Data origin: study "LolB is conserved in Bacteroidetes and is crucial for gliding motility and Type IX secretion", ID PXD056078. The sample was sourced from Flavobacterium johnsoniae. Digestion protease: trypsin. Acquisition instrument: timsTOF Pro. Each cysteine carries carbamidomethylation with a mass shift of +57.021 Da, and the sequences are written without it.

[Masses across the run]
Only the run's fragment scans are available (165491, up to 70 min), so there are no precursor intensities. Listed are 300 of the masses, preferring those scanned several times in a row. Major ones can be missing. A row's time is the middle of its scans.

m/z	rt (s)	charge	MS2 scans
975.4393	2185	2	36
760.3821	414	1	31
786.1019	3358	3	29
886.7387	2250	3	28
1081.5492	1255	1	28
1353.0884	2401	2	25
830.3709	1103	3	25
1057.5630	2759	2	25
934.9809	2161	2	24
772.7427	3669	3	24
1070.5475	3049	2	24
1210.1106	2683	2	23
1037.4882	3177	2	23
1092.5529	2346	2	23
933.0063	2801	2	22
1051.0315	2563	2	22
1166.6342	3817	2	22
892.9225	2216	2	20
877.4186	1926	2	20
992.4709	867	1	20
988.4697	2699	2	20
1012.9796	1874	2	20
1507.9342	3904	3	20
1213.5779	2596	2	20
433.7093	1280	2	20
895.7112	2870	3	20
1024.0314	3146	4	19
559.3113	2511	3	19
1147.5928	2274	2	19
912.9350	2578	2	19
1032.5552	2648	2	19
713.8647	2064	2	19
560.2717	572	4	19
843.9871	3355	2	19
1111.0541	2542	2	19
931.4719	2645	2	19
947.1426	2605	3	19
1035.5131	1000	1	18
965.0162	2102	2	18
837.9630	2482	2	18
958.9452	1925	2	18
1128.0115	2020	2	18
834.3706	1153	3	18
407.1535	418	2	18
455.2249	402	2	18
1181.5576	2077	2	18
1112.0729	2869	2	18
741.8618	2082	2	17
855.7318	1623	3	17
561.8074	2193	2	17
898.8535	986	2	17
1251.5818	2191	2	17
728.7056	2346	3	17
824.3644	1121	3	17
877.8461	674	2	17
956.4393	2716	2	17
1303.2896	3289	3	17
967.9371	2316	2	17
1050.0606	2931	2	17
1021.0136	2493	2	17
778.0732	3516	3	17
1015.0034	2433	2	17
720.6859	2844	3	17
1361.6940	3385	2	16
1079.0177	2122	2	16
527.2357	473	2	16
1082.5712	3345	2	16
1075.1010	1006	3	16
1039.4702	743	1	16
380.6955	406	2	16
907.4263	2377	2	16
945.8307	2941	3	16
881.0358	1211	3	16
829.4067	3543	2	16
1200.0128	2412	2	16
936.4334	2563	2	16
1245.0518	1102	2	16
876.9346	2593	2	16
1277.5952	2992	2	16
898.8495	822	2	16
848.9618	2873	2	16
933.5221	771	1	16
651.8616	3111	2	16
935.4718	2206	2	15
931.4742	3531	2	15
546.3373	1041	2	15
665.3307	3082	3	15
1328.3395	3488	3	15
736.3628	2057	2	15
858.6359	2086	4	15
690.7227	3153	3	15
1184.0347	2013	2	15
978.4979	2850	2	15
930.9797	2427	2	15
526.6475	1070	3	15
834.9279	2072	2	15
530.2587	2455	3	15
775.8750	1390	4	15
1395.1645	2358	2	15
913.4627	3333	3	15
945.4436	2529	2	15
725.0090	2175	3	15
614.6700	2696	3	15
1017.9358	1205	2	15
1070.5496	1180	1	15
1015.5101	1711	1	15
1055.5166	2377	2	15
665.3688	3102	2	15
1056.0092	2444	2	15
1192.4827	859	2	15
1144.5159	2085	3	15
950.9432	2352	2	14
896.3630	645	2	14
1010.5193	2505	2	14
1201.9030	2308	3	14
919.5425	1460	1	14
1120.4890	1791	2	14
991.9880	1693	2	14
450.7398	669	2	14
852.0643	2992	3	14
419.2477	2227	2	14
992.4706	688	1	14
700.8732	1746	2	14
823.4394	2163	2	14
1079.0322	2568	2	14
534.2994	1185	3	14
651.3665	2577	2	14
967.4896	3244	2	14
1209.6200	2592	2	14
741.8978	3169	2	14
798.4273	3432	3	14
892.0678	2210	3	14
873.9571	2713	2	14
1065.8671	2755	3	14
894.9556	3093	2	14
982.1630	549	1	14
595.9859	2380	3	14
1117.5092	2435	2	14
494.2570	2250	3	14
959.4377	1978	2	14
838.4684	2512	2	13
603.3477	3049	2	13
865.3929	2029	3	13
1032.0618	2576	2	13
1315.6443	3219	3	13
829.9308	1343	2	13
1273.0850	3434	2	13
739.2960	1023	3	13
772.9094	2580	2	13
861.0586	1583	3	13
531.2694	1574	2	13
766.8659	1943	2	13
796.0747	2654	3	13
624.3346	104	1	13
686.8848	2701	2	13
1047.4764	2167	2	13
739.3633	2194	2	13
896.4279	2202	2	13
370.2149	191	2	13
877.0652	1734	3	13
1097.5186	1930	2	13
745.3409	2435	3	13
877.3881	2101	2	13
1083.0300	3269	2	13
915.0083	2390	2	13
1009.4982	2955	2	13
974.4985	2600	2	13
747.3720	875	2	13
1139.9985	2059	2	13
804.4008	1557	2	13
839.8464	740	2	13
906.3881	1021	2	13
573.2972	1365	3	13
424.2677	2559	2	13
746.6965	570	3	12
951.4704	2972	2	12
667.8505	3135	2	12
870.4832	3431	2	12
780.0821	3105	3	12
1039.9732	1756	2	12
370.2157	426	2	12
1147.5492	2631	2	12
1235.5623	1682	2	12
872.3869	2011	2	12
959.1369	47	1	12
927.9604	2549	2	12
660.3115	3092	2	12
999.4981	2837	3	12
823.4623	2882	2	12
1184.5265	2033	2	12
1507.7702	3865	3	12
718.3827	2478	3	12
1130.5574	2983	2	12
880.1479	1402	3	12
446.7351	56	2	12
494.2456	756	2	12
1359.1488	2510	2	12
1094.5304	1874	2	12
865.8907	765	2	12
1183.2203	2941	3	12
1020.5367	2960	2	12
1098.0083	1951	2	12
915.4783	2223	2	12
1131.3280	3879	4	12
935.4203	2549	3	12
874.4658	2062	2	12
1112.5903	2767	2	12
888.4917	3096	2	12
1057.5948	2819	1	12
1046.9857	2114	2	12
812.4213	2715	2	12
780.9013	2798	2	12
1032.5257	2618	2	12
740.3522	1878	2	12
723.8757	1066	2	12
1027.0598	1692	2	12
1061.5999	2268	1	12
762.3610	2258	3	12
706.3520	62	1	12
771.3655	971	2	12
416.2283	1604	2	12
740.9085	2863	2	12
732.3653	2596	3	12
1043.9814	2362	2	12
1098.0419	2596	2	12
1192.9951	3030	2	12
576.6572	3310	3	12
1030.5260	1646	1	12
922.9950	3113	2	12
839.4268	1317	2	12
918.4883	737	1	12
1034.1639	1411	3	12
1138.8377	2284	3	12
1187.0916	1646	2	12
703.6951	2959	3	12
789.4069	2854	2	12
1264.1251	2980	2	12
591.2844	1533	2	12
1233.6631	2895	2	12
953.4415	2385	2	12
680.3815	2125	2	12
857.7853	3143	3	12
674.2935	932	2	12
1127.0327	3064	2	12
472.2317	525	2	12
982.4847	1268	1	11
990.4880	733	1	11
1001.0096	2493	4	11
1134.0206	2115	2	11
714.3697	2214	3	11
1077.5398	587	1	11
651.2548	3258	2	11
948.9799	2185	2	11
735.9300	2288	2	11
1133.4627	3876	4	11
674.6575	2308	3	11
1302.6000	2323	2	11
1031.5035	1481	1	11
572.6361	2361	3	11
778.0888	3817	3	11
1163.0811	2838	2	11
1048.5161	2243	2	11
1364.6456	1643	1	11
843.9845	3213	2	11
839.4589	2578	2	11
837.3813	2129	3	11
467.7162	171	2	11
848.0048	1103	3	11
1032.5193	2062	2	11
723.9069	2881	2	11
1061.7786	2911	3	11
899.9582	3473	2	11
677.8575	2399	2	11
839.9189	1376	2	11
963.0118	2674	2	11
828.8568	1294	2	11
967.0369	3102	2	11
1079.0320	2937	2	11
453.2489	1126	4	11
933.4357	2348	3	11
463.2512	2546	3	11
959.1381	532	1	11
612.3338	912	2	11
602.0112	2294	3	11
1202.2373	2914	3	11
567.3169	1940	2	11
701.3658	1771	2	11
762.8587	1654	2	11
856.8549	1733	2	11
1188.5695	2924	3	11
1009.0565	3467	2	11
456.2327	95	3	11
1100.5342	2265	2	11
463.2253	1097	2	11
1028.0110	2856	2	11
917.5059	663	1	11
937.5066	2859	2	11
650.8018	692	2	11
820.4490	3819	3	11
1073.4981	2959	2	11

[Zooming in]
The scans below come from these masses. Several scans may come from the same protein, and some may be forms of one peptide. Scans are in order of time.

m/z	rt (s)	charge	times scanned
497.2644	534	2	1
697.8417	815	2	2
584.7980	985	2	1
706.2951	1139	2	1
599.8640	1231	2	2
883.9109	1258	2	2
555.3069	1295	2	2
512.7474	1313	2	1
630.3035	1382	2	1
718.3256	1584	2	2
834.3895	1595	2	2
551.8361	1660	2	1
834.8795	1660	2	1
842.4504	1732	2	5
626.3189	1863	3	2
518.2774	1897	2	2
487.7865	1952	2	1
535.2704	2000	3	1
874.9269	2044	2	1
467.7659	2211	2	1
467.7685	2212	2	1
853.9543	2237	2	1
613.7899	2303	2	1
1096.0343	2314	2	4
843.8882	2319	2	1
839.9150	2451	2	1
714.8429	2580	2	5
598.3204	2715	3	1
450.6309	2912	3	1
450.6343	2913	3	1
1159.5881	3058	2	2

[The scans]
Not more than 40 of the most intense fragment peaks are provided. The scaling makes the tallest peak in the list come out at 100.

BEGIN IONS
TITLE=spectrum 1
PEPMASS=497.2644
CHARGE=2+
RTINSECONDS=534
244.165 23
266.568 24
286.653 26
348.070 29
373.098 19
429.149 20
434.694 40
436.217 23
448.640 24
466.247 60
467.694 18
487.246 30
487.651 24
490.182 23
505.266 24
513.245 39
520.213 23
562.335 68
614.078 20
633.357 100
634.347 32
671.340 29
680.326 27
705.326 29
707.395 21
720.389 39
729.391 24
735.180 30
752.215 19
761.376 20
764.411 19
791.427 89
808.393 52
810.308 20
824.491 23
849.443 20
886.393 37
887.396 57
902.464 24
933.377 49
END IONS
Proposed sequence: TTASASGAVTK (prob. 0.80); other (prob. 0.20)
From: Uncharacterized protein (BKM63_11450, A0A1J7CKW8), if the peptide is right
What each peak is:
mz,ion
633.357,y7
720.389,y8
791.427,y9

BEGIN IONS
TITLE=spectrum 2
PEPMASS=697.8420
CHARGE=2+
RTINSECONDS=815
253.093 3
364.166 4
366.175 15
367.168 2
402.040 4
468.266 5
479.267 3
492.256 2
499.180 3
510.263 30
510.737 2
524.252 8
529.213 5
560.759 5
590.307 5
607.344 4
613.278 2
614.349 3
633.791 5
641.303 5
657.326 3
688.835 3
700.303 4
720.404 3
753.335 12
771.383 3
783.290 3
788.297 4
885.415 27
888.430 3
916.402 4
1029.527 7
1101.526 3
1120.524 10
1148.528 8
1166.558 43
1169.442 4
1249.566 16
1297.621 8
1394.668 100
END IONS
Proposed sequence: IDHLYQDPHEK (prob. 0.99)
From: GDP-mannose 4,6-dehydratase (gmd, A5FN45)
What each peak is:
mz,ion
510.263,y4
916.402,y7
1166.558,y9
641.303,y10²⁺
366.175,b3
479.267,b4
885.415,b7
492.256,y4-H2O
1148.528,y9-H2O
1101.526,b9-H2O
688.835,p-H2O²⁺
1394.668,p

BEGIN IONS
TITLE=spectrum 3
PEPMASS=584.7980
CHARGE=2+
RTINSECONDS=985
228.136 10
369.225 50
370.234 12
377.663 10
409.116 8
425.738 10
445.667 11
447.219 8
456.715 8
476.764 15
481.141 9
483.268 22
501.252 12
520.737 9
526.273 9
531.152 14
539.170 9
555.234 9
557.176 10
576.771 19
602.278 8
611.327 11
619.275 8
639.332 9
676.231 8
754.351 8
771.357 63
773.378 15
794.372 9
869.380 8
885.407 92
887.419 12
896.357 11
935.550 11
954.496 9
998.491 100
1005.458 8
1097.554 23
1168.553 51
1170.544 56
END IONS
Proposed sequence: AVLNCQNPPR (prob. 0.99)
From: Uncharacterized protein (SAMN05444388_103429, A0A1M5LE42)
What each peak is:
mz,ion
369.225,y3
483.268,y4
611.327,y5
771.357,y6
885.407,y7
998.491,y8
1097.554,y9
228.136,int. LN

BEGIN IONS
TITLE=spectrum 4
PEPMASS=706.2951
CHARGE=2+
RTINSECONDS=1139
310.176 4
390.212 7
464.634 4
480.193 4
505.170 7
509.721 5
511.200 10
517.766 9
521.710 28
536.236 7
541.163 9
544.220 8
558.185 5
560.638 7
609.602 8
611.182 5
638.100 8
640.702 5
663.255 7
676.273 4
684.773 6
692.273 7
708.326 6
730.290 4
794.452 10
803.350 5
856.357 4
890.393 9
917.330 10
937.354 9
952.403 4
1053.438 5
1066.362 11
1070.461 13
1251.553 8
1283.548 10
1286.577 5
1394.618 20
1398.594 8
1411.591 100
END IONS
Proposed sequence: CPTYSYYSQDK (prob. 0.90)
From: Beta-lactamase (Fjoh_3817, A5FD95)
What each peak is:
mz,ion
803.350,y6
890.393,y7
1053.438,y8
1251.553,y10
1411.591,p

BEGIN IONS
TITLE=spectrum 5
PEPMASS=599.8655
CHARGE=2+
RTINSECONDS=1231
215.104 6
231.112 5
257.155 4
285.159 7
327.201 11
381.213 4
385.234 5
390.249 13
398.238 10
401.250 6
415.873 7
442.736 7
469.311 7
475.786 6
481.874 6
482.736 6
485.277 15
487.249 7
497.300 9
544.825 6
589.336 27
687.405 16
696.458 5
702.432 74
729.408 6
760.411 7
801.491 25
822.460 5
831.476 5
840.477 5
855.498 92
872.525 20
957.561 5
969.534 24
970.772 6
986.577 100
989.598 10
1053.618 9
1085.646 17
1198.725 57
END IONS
Proposed sequence: LVNAVIQASKR (prob. 0.99)
From: Glutamyl-tRNA reductase 1 (hemA1, A5FLE3)
What each peak is:
mz,ion
390.249,y3
589.336,y5
702.432,y6
801.491,y7
401.250,y7²⁺
872.525,y8
986.577,y9
1085.646,y10
327.201,b3
398.238,b4
497.300,b5
855.498,y8-NH3
969.534,y9-NH3
485.277,y9-NH3²⁺
381.213,b4-NH3
469.311,a5
1198.725,p

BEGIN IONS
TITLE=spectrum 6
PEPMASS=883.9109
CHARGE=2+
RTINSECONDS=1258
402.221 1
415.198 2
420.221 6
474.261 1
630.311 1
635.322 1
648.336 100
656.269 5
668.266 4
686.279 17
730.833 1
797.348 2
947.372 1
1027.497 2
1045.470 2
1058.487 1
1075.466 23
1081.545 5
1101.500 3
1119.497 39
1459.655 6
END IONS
Proposed sequence: not identified

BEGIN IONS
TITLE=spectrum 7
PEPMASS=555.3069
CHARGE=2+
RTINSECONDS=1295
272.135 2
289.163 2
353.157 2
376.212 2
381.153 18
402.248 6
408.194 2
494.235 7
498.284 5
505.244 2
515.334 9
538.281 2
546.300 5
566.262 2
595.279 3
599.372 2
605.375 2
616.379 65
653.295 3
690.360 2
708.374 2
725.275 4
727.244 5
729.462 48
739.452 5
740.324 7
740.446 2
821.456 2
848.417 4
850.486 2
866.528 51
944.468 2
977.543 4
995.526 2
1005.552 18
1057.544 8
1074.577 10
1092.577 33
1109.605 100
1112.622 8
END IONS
Proposed sequence: NEHITLINR (prob. 0.99)
From: Glutamyl-tRNA reductase 1 (hemA1, A5FLE3)
What each peak is:
mz,ion
289.163,y2
402.248,y3
515.334,y4
616.379,y5
729.462,y6
866.528,y7
498.284,y8²⁺
381.153,b3
494.235,b4
595.279,b5
708.374,b6
821.456,b7
272.135,y2-NH3
977.543,y8-H2O
690.360,b6-H2O
353.157,a3
546.300,p-H2O²⁺
1109.605,p

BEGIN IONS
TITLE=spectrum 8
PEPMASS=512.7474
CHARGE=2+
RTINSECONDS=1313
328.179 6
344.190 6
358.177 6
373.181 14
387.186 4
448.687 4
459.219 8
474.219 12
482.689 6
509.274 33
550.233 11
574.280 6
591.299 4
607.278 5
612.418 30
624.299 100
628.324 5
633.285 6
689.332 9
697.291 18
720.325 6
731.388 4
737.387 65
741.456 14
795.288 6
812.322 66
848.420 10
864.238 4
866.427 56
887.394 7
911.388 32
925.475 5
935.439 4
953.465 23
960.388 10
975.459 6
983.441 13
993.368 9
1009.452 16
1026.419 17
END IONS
Proposed sequence: ASELDFQSK (prob. 0.99)
From: Glutamyl-tRNA reductase 1 (hemA1, A5FLE3)
What each peak is:
mz,ion
509.274,y4
624.299,y5
737.387,y6
866.427,y7
953.465,y8
344.190,y3-H2O
607.278,y5-NH3
848.420,y7-H2O
935.439,y8-H2O

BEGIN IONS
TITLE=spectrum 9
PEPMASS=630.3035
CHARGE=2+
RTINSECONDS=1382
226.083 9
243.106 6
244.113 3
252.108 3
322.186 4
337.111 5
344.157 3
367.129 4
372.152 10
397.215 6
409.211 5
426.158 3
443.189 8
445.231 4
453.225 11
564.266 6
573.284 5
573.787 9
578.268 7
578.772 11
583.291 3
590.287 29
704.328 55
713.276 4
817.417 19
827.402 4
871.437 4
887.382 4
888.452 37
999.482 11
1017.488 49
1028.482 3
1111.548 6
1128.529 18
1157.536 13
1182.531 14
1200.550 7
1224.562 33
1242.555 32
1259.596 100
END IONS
Proposed sequence: NQEAINHMFR (prob. 0.99)
From: Glutamyl-tRNA reductase 1 (hemA1, A5FLE3)
What each peak is:
mz,ion
322.186,y2
453.225,y3
590.287,y4
704.328,y5
817.417,y6
409.211,y6²⁺
888.452,y7
1017.488,y8
573.284,y9²⁺
243.106,b2
372.152,b3
443.189,b4
871.437,y7-NH3
999.482,y8-H2O
1128.529,y9-NH3
564.266,y9-H2O²⁺
226.083,b2-NH3
426.158,b4-NH3
344.157,a3
1259.596,p
252.108,int. NH

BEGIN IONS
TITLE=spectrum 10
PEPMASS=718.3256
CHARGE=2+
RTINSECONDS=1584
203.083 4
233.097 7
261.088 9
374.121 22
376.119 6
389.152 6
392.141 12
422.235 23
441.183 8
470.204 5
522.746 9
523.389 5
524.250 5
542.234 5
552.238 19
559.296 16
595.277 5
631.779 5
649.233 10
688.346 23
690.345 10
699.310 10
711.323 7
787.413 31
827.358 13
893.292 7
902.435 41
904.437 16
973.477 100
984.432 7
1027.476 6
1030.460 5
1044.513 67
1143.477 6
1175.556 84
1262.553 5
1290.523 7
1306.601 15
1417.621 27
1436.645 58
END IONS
Proposed sequence: EMMAADVEHFQK (prob. 0.99)
From: GDP-mannose 4,6-dehydratase (gmd, A5FN45)
What each peak is:
mz,ion
422.235,y3
559.296,y4
688.346,y5
787.413,y6
902.435,y7
973.477,y8
1044.513,y9
1175.556,y10
1306.601,y11
261.088,b2
649.233,b6
1027.476,y9-NH3
374.121,b3-H2O
1143.477,b10-H2O
233.097,a2
389.152,int. MAAD
542.234,int. EHFQ

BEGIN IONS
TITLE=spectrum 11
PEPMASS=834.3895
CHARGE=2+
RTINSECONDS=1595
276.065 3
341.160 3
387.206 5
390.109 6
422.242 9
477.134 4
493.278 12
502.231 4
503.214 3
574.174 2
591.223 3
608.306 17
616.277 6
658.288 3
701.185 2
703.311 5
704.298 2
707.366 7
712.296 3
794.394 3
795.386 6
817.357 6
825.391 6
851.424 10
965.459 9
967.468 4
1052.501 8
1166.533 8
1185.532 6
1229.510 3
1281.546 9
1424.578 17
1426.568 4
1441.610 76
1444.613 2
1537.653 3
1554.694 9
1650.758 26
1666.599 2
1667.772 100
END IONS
Proposed sequence: LICDNSNGSVDAFQK (prob. 0.99)
From: Glutamyl-tRNA reductase 1 (hemA1, A5FLE3)
What each peak is:
mz,ion
422.242,y3
493.278,y4
608.306,y5
707.366,y6
794.394,y7
851.424,y8
965.459,y9
1052.501,y10
1166.533,y11
1281.546,y12
1441.610,y13
1554.694,y14
387.206,b3
502.231,b4
616.277,b5
703.311,b6
817.357,b7
1424.578,y13-NH3
712.296,y13-H2O²⁺
1537.653,y14-NH3
1229.510,b12-NH3
825.391,p-H2O²⁺
1667.772,p
276.065,int. CD
390.109,int. CDN

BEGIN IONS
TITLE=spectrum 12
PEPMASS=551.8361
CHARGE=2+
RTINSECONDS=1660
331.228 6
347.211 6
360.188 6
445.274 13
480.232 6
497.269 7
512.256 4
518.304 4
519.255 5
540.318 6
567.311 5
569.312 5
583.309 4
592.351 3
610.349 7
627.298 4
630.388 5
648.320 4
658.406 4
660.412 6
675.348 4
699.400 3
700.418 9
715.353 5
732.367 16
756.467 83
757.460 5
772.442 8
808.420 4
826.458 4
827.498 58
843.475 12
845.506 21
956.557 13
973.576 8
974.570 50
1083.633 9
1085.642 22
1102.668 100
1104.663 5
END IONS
Proposed sequence: KFAPTINALK (prob. 0.99)
From: Glutamyl-tRNA reductase 1 (hemA1, A5FLE3)
What each peak is:
mz,ion
331.228,y3
445.274,y4
756.467,y7
827.498,y8
974.570,y9
347.211,b3
772.442,b7
843.475,b8
956.557,b9
826.458,b8-NH3
1102.668,p

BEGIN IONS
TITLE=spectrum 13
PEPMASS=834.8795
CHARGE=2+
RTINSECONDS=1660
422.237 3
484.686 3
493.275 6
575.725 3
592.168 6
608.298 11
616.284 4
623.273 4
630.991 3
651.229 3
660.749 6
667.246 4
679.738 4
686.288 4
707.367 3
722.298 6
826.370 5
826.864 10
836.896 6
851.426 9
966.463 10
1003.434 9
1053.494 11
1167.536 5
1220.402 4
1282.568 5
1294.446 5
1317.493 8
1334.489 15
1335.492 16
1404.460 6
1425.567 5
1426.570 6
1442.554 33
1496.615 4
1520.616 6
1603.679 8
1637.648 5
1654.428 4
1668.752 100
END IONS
Against scan 11, the neutral mass is about 0.98 Da heavier. Recurring here: that scan's b5, y3, y4, y5, y6 and y8. Moved by the same mass: that scan's y10 to 1053.494, y11 to 1167.536.
Proposed sequence: LICDNSN[+0.9840]GSVDAFQK (prob. 0.99)
From: Glutamyl-tRNA reductase 1 (hemA1, A5FLE3)
What each peak is:
mz,ion
422.237,y3
493.275,y4
608.298,y5
707.367,y6
851.426,y8
966.463,y9
1053.494,y10
1167.536,y11
1282.568,y12
616.284,b5
1425.567,y13-NH3
686.288,b6-NH3
826.370,p-NH3²⁺
1668.752,p
1426.570,y13-NH3+i

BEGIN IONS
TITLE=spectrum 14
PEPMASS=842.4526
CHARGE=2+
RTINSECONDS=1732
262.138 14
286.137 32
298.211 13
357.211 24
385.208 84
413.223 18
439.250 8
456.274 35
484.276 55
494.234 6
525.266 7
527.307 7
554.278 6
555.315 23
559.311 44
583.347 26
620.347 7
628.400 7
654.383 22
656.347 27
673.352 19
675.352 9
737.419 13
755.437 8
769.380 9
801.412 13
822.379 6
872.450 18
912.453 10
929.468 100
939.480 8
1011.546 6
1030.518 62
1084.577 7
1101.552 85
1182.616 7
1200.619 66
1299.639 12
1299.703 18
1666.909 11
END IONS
Proposed sequence: ADVVVVATGAQNPTVDK (prob. 0.99)
From: Glutamyl-tRNA reductase 1 (hemA1, A5FLE3)
What each peak is:
mz,ion
262.138,y2
559.311,y5
673.352,y6
801.412,y7
872.450,y8
929.468,y9
1030.518,y10
1101.552,y11
1200.619,y12
1299.703,y13
286.137,b3
385.208,b4
484.276,b5
583.347,b6
654.383,b7
755.437,b8
1011.546,b11
912.453,y9-NH3
1182.616,y12-H2O
737.419,b8-H2O
357.211,a4
298.211,int. VVV

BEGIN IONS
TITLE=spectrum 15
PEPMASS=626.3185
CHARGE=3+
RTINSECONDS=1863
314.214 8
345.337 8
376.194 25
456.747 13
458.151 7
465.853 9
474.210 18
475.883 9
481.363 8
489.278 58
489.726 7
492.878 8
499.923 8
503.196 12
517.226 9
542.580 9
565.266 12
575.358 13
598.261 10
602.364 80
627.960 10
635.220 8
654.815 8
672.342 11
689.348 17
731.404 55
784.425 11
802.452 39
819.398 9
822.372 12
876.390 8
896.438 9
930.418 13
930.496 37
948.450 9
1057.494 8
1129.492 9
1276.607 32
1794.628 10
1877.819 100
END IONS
Proposed sequence: KIADFNEEQAEIISNR (prob. 0.90)
From: Glutamyl-tRNA reductase 1 (hemA1, A5FLE3)
What each peak is:
mz,ion
376.194,y3
489.278,y4
602.364,y5
731.404,y6
802.452,y7
930.496,y8
689.348,b6
784.425,y7-H2O
456.747,y8-H2O²⁺
672.342,b6-NH3
930.418,b8-NH3
1057.494,b9-H2O
565.266,b10-NH3²⁺

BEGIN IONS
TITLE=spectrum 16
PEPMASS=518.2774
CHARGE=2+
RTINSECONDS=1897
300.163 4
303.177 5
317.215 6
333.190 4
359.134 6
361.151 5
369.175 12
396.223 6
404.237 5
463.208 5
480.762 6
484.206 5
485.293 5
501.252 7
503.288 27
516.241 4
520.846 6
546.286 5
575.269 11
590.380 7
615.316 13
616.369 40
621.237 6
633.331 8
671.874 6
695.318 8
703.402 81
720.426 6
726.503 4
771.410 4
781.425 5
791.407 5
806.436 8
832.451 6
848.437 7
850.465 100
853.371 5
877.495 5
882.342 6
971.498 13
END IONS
Proposed sequence: GQFSLDAVAK (prob. 0.99)
From: Glutamyl-tRNA reductase 1 (hemA1, A5FLE3)
What each peak is:
mz,ion
317.215,y3
503.288,y5
616.369,y6
703.402,y7
850.465,y8
832.451,y8-H2O
480.762,y9-H2O²⁺
516.241,b5-NH3

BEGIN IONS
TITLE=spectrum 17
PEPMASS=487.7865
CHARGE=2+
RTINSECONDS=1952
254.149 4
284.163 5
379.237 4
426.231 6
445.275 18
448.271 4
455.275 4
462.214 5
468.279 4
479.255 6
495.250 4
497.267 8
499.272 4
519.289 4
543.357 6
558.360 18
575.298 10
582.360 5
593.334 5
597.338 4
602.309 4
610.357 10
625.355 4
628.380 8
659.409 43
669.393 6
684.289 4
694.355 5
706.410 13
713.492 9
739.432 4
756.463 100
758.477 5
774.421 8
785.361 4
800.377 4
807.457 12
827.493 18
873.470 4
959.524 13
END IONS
Compared with scan 12, this peptide measures about 128.10 Da lighter. Shared peaks include scan 12's y4, y7 and y8.
Proposed sequence: FAPTINALK (prob. 0.99)
From: Glutamyl-tRNA reductase 1 (hemA1, A5FLE3)
What each peak is:
mz,ion
445.275,y4
558.360,y5
659.409,y6
756.463,y7
827.493,y8
739.432,y7-NH3
426.231,int. PTIN
497.267,int. PTINA
610.357,int. PTINAL

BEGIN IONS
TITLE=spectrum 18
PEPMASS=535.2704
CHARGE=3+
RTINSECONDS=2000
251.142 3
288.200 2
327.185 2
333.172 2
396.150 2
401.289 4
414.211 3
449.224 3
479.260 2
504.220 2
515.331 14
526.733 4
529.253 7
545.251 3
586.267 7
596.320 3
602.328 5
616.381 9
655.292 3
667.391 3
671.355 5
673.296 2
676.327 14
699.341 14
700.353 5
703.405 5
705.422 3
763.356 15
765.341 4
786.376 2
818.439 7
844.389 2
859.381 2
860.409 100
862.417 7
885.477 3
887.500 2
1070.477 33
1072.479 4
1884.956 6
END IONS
Proposed sequence: LHYGDLSDSTNLIR (prob. 0.99)
From: GDP-mannose 4,6-dehydratase (gmd, A5FN45)
What each peak is:
mz,ion
288.200,y2
401.289,y3
515.331,y4
616.381,y5
703.405,y6
818.439,y7
414.211,b3
586.267,b5
699.341,b6
786.376,b7
545.251,b10²⁺
671.355,a6

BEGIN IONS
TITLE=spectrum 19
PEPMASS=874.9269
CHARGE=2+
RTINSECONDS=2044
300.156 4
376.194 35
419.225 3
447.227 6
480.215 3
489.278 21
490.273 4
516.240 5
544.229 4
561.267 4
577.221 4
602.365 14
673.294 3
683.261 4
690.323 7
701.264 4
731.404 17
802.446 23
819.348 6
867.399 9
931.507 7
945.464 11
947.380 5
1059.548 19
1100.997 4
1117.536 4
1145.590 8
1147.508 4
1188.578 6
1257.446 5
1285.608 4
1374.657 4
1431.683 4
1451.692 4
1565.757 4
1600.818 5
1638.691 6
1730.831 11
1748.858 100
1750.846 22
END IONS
Relative to scan 15, this peptide measures about 128.09 Da lighter. The peaks in common include scan 15's y3, y4, y5, y6 and y7. Moved by the same mass: scan 15's b6 to 561.267 (b5 here).
Proposed sequence: IADFNEEQAEIISNR (prob. 0.99)
From: Glutamyl-tRNA reductase 1 (hemA1, A5FLE3)
What each peak is:
mz,ion
376.194,y3
489.278,y4
602.365,y5
731.404,y6
802.446,y7
1059.548,y9
1188.578,y10
300.156,b3
447.227,b4
561.267,b5
690.323,b6
819.348,b7
1147.508,b10
1285.608,y11-NH3
1431.683,y12-H2O
673.294,b6-NH3
1748.858,p

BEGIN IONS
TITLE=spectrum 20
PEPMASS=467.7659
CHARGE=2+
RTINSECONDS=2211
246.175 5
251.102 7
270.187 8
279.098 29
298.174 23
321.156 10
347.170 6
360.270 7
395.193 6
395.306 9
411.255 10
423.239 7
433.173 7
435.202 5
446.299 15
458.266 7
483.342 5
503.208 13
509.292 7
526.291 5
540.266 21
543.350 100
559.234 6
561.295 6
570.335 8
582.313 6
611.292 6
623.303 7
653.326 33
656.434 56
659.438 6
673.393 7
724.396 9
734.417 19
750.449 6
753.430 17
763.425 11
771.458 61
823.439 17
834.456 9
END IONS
Proposed sequence: YDLPSLVK (prob. 0.99)
From: GDP-mannose 4,6-dehydratase (gmd, A5FN45)
What each peak is:
mz,ion
446.299,y4
543.350,y5
656.434,y6
771.458,y7
279.098,b2
251.102,a2
298.174,int. LPS

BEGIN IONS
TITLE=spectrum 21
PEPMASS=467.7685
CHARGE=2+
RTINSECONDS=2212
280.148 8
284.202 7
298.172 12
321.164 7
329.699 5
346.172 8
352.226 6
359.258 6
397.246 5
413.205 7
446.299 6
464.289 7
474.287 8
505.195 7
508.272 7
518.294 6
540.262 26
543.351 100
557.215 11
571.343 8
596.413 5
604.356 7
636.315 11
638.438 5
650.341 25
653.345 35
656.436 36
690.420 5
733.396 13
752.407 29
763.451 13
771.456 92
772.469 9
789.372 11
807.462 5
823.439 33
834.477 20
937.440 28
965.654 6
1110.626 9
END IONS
The same precursor as scan 20 and at about the same time. Shared peaks include that scan's y4, y5, y6 and y7.
Proposed sequence: YDLPSLVK (prob. 0.98)
From: GDP-mannose 4,6-dehydratase (gmd, A5FN45)
What each peak is:
mz,ion
446.299,y4
543.351,y5
656.436,y6
771.456,y7
397.246,int. PSLV
413.205,int. DLPS

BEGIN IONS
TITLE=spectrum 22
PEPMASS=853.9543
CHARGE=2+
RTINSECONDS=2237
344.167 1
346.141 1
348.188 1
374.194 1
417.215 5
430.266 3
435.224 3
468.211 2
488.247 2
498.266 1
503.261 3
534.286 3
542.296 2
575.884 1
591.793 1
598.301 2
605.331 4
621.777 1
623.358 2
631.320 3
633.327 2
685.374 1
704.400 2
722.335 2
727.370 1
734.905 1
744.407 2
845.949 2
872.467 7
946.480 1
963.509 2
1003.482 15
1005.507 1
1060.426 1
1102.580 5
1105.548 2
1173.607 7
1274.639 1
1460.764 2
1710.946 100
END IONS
Proposed sequence: VFTSVAVMQLQNQNK (prob. 0.99)
From: Beta-lactamase (Fjoh_3817, A5FD95)
What each peak is:
mz,ion
503.261,y4
631.320,y5
744.407,y6
872.467,y7
1003.482,y8
1102.580,y9
1173.607,y10
1460.764,y13
348.188,b3
435.224,b4
534.286,b5
605.331,b6
704.400,b7
963.509,b9
727.370,y6-NH3
417.215,b4-H2O
946.480,b9-NH3

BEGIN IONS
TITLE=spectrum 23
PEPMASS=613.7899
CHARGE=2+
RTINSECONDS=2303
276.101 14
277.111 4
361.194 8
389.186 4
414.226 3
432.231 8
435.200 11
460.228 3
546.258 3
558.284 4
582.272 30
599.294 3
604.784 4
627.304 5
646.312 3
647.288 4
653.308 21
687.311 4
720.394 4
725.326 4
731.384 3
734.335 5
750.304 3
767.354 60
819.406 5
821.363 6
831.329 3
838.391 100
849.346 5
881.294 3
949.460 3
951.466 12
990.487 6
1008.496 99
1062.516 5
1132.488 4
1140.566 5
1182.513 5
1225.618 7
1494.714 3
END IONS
Proposed sequence: SMGLANAFMER (prob. 0.99)
From: Glutamyl-tRNA reductase 1 (hemA1, A5FLE3)
What each peak is:
mz,ion
435.200,y3
582.272,y4
653.308,y5
767.354,y6
838.391,y7
951.466,y8
1008.496,y9
276.101,b3
389.186,b4
460.228,b5
821.363,y7-NH3
990.487,y9-H2O
361.194,a4
432.231,a5
604.784,p-H2O²⁺

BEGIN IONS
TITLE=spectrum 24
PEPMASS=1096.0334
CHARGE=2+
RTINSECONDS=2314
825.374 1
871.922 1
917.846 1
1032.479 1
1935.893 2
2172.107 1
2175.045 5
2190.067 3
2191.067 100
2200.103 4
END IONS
Proposed sequence: no confident match

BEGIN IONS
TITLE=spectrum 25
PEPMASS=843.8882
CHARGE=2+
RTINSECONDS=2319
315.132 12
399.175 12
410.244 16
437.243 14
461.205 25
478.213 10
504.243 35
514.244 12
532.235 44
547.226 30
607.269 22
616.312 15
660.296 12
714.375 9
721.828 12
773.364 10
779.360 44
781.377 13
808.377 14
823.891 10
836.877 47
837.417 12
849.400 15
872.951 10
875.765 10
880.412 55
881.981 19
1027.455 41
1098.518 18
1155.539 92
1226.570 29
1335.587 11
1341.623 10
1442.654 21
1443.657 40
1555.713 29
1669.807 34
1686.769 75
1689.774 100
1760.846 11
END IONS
Proposed sequence: MITDAGAFTTAEEMAK (prob. 0.99)
From: Beta-lactamase (Fjoh_3817, A5FD95)
What each peak is:
mz,ion
607.269,y5
779.360,y7
880.412,y8
514.244,y9²⁺
1098.518,y10
1155.539,y11
1226.570,y12
1341.623,y13
1442.654,y14
721.828,y14²⁺
1555.713,y15
461.205,b4
532.235,b5
660.296,b7
1686.769,p
315.132,int. DAGA

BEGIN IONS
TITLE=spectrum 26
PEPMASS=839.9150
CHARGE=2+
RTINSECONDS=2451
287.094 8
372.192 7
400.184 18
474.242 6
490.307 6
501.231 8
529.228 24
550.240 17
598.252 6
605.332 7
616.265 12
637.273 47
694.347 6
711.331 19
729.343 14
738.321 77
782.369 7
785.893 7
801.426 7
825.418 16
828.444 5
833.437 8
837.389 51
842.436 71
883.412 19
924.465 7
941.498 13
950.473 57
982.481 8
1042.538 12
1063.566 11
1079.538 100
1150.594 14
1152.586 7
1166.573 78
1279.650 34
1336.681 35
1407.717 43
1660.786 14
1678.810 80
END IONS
Proposed sequence: NDGIESLLVTSTCNR (prob. 0.50); NDGIESLIVTSTCNR (prob. 0.50)
Leucine and isoleucine cannot be told apart here.
From: Glutamyl-tRNA reductase 1 (hemA1, A5FLE3)
What each peak is, assuming the first:
mz,ion
550.240,y4
637.273,y5
738.321,y6
837.389,y7
950.473,y8
1063.566,y9
1150.594,y10
1279.650,y11
287.094,b3
400.184,b4
529.228,b5
616.265,b6
729.343,b7
842.436,b8
941.498,b9
1042.538,b10
598.252,b6-H2O
711.331,b7-H2O
924.465,b9-NH3
372.192,a4
501.231,a5
1678.810,p

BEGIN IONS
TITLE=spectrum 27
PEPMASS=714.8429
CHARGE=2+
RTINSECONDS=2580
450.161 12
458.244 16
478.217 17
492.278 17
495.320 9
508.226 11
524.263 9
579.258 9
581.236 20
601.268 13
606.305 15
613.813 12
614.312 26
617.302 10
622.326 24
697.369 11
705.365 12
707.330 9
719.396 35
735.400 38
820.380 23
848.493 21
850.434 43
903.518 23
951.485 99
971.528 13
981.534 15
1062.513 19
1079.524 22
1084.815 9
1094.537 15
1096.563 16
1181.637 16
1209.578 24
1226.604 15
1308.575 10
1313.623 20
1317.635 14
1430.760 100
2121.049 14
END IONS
Proposed sequence: MAFQTMLDSGLSK (prob. 0.99)
From: Putative pre-16S rRNA nuclease (Fjoh_2528, A5FGX1)
What each peak is:
mz,ion
606.305,y6
719.396,y7
850.434,y8
951.485,y9
1079.524,y10
1226.604,y11
613.813,y11²⁺
478.217,b4
579.258,b5
1062.513,y10-NH3
1209.578,y11-NH3
508.226,int. FQTM

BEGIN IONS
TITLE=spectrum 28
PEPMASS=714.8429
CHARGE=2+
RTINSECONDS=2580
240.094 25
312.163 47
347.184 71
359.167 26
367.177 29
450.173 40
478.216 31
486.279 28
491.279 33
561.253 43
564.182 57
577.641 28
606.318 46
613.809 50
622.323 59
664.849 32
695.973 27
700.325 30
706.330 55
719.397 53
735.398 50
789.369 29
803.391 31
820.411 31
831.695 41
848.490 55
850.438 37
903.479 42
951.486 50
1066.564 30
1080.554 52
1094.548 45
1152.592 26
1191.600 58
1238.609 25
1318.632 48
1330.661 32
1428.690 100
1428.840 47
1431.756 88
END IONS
The same precursor as scan 27 and at about the same time. Shared peaks include scan 27's b4, y6, y7, y8, y9 and y11²⁺.
Proposed sequence: MAFQTMLDSGLSK (prob. 0.99)
From: Putative pre-16S rRNA nuclease (Fjoh_2528, A5FGX1)
What each peak is:
mz,ion
491.279,y5
606.318,y6
719.397,y7
850.438,y8
951.486,y9
613.809,y11²⁺
478.216,b4
561.253,b5-H2O
706.330,p-NH3²⁺
1428.690,p

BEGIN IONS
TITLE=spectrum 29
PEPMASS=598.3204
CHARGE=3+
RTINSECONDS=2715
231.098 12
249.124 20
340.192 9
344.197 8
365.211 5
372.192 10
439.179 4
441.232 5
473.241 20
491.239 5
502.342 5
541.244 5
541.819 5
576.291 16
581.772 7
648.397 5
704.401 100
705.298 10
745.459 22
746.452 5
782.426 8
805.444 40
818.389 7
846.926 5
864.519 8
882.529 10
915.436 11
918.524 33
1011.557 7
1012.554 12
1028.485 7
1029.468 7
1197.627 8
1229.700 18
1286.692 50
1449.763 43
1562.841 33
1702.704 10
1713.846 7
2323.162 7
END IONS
Proposed sequence: TEIYGFAEHPFQLIK (prob. 0.90)
From: Glutamyl-tRNA reductase 1 (hemA1, A5FLE3)
What each peak is:
mz,ion
648.397,y5
745.459,y6
882.529,y7
1011.557,y8
1286.692,y11
1449.763,y12
1562.841,y13
231.098,b2

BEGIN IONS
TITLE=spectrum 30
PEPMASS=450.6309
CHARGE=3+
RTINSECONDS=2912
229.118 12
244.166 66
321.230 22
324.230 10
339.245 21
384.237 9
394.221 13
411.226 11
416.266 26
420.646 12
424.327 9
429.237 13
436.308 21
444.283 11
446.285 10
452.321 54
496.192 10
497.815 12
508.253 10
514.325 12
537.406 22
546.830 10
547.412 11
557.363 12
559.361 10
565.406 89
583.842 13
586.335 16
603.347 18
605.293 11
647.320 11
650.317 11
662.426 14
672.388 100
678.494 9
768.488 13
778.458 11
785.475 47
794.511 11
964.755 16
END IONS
Proposed sequence: KPLLILDLSIPK (prob. 0.99)
From: Glutamyl-tRNA reductase 1 (hemA1, A5FLE3)
What each peak is:
mz,ion
244.166,y2
444.283,y4
557.363,y5
672.388,y6
785.475,y7
339.245,b3
452.321,b4
565.406,b5
678.494,b6
384.237,y7-H2O²⁺
497.815,y9-NH3²⁺
321.230,b3-H2O
424.327,a4
229.118,int. LD
324.230,int. PLL
429.237,int. LDLS

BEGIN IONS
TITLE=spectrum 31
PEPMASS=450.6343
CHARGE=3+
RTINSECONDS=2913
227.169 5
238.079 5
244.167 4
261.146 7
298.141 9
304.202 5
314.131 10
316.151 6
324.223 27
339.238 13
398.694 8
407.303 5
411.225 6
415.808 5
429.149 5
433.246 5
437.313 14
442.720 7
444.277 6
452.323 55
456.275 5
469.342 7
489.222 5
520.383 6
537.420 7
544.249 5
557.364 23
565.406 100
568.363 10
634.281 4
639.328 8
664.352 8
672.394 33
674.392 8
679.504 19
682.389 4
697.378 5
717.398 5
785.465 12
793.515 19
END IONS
Same precursor as scan 30 and at about the same time. Shared peaks include scan 30's b3, b4, b5, y2, y4, y5, y6 and y7.
Proposed sequence: KPLLILDLSIPK (prob. 0.99)
From: Glutamyl-tRNA reductase 1 (hemA1, A5FLE3)
What each peak is:
mz,ion
244.167,y2
444.277,y4
557.364,y5
672.394,y6
785.465,y7
339.238,b3
452.323,b4
565.406,b5
793.515,b7
298.141,int. DLS-H2O
316.151,int. DLS
437.313,int. PLLI

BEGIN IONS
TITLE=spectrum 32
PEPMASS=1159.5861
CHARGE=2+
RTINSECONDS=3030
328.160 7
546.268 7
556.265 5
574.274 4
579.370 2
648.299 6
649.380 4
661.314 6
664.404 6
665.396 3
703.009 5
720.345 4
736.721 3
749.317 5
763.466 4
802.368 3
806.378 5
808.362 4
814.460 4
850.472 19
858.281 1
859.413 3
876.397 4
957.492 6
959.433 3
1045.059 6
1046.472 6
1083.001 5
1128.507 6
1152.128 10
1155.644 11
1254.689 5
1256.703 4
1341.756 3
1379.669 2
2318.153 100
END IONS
Proposed sequence: TETEISSGATSVSFASVQYILK (prob. 0.90)
From: Glutamyl-tRNA reductase 1 (hemA1, A5FLE3)
What each peak is:
mz,ion
664.404,y5
763.466,y6
1155.644,y10
1254.689,y11
1341.756,y12
574.274,b5
661.314,b6
876.397,b9
556.265,b5-H2O
959.433,b10-H2O
1046.472,b11-H2O

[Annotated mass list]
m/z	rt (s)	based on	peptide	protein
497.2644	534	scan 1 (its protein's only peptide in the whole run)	TTASASGAVTK (uncertain)	Uncharacterized protein (A0A1J7CKW8), if the peptide is right (rests on one peptide)
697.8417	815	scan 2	IDHLYQDPHEK	gmd
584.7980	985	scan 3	AVLNCQNPPR	Uncharacterized protein (A0A1M5LE42)
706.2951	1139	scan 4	CPTYSYYSQDK	Beta-lactamase (A5FD95)
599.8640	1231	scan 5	LVNAVIQASKR	hemA1
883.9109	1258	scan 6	no label	-
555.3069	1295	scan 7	NEHITLINR	hemA1
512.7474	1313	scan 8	ASELDFQSK	hemA1
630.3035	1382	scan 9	NQEAINHMFR	hemA1
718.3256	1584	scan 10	EMMAADVEHFQK	gmd
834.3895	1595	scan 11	LICDNSNGSVDAFQK	hemA1
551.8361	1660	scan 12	KFAPTINALK	hemA1
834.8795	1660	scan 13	LICDNSN[+0.9840]GSVDAFQK	hemA1
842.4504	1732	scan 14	ADVVVVATGAQNPTVDK	hemA1
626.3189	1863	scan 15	KIADFNEEQAEIISNR	hemA1
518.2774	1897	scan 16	GQFSLDAVAK	hemA1
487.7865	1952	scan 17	FAPTINALK	hemA1
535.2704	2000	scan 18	LHYGDLSDSTNLIR	gmd
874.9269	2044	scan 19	IADFNEEQAEIISNR	hemA1
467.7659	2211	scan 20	YDLPSLVK	gmd
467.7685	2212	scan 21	YDLPSLVK	gmd
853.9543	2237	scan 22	VFTSVAVMQLQNQNK	Beta-lactamase (A5FD95)
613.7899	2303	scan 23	SMGLANAFMER	hemA1
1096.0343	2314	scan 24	no label	-
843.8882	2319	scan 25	MITDAGAFTTAEEMAK	Beta-lactamase (A5FD95)
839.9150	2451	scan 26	NDGIESLLVTSTCNR (I or L uncertain)	hemA1
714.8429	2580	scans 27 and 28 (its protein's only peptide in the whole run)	MAFQTMLDSGLSK	Fjoh_2528 (rests on one peptide)
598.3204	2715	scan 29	TEIYGFAEHPFQLIK	hemA1
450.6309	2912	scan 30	KPLLILDLSIPK	hemA1
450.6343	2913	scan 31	KPLLILDLSIPK	hemA1
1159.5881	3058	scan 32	TETEISSGATSVSFASVQYILK	hemA1

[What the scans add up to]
- Scans 2, 10, 18, 20 and 21: 4 peptides of GDP-mannose 4,6-dehydratase (gmd, A5FN45). These scans cover residues 43-53, 59-72 and 335-354 of its 370 residues.
- Scans 4, 22 and 25: 3 peptides of Beta-lactamase (Fjoh_3817, A5FD95). These scans cover residues 84-98, 218-228 and 250-265 of its 364 residues.
- Scans 5, 7, 8, 9, 11, 12, 13, 14, 15, 16, 17, 19, 23, 26, 29, 30, 31 and 32: 16 peptides of Glutamyl-tRNA reductase 1 (hemA1, A5FLE3). These scans cover residues 28-37, 46-90, 97-106, 134-155, 158-179, 211-219, 248-264, 271-282, 339-348 and 356-380 of its 416 residues.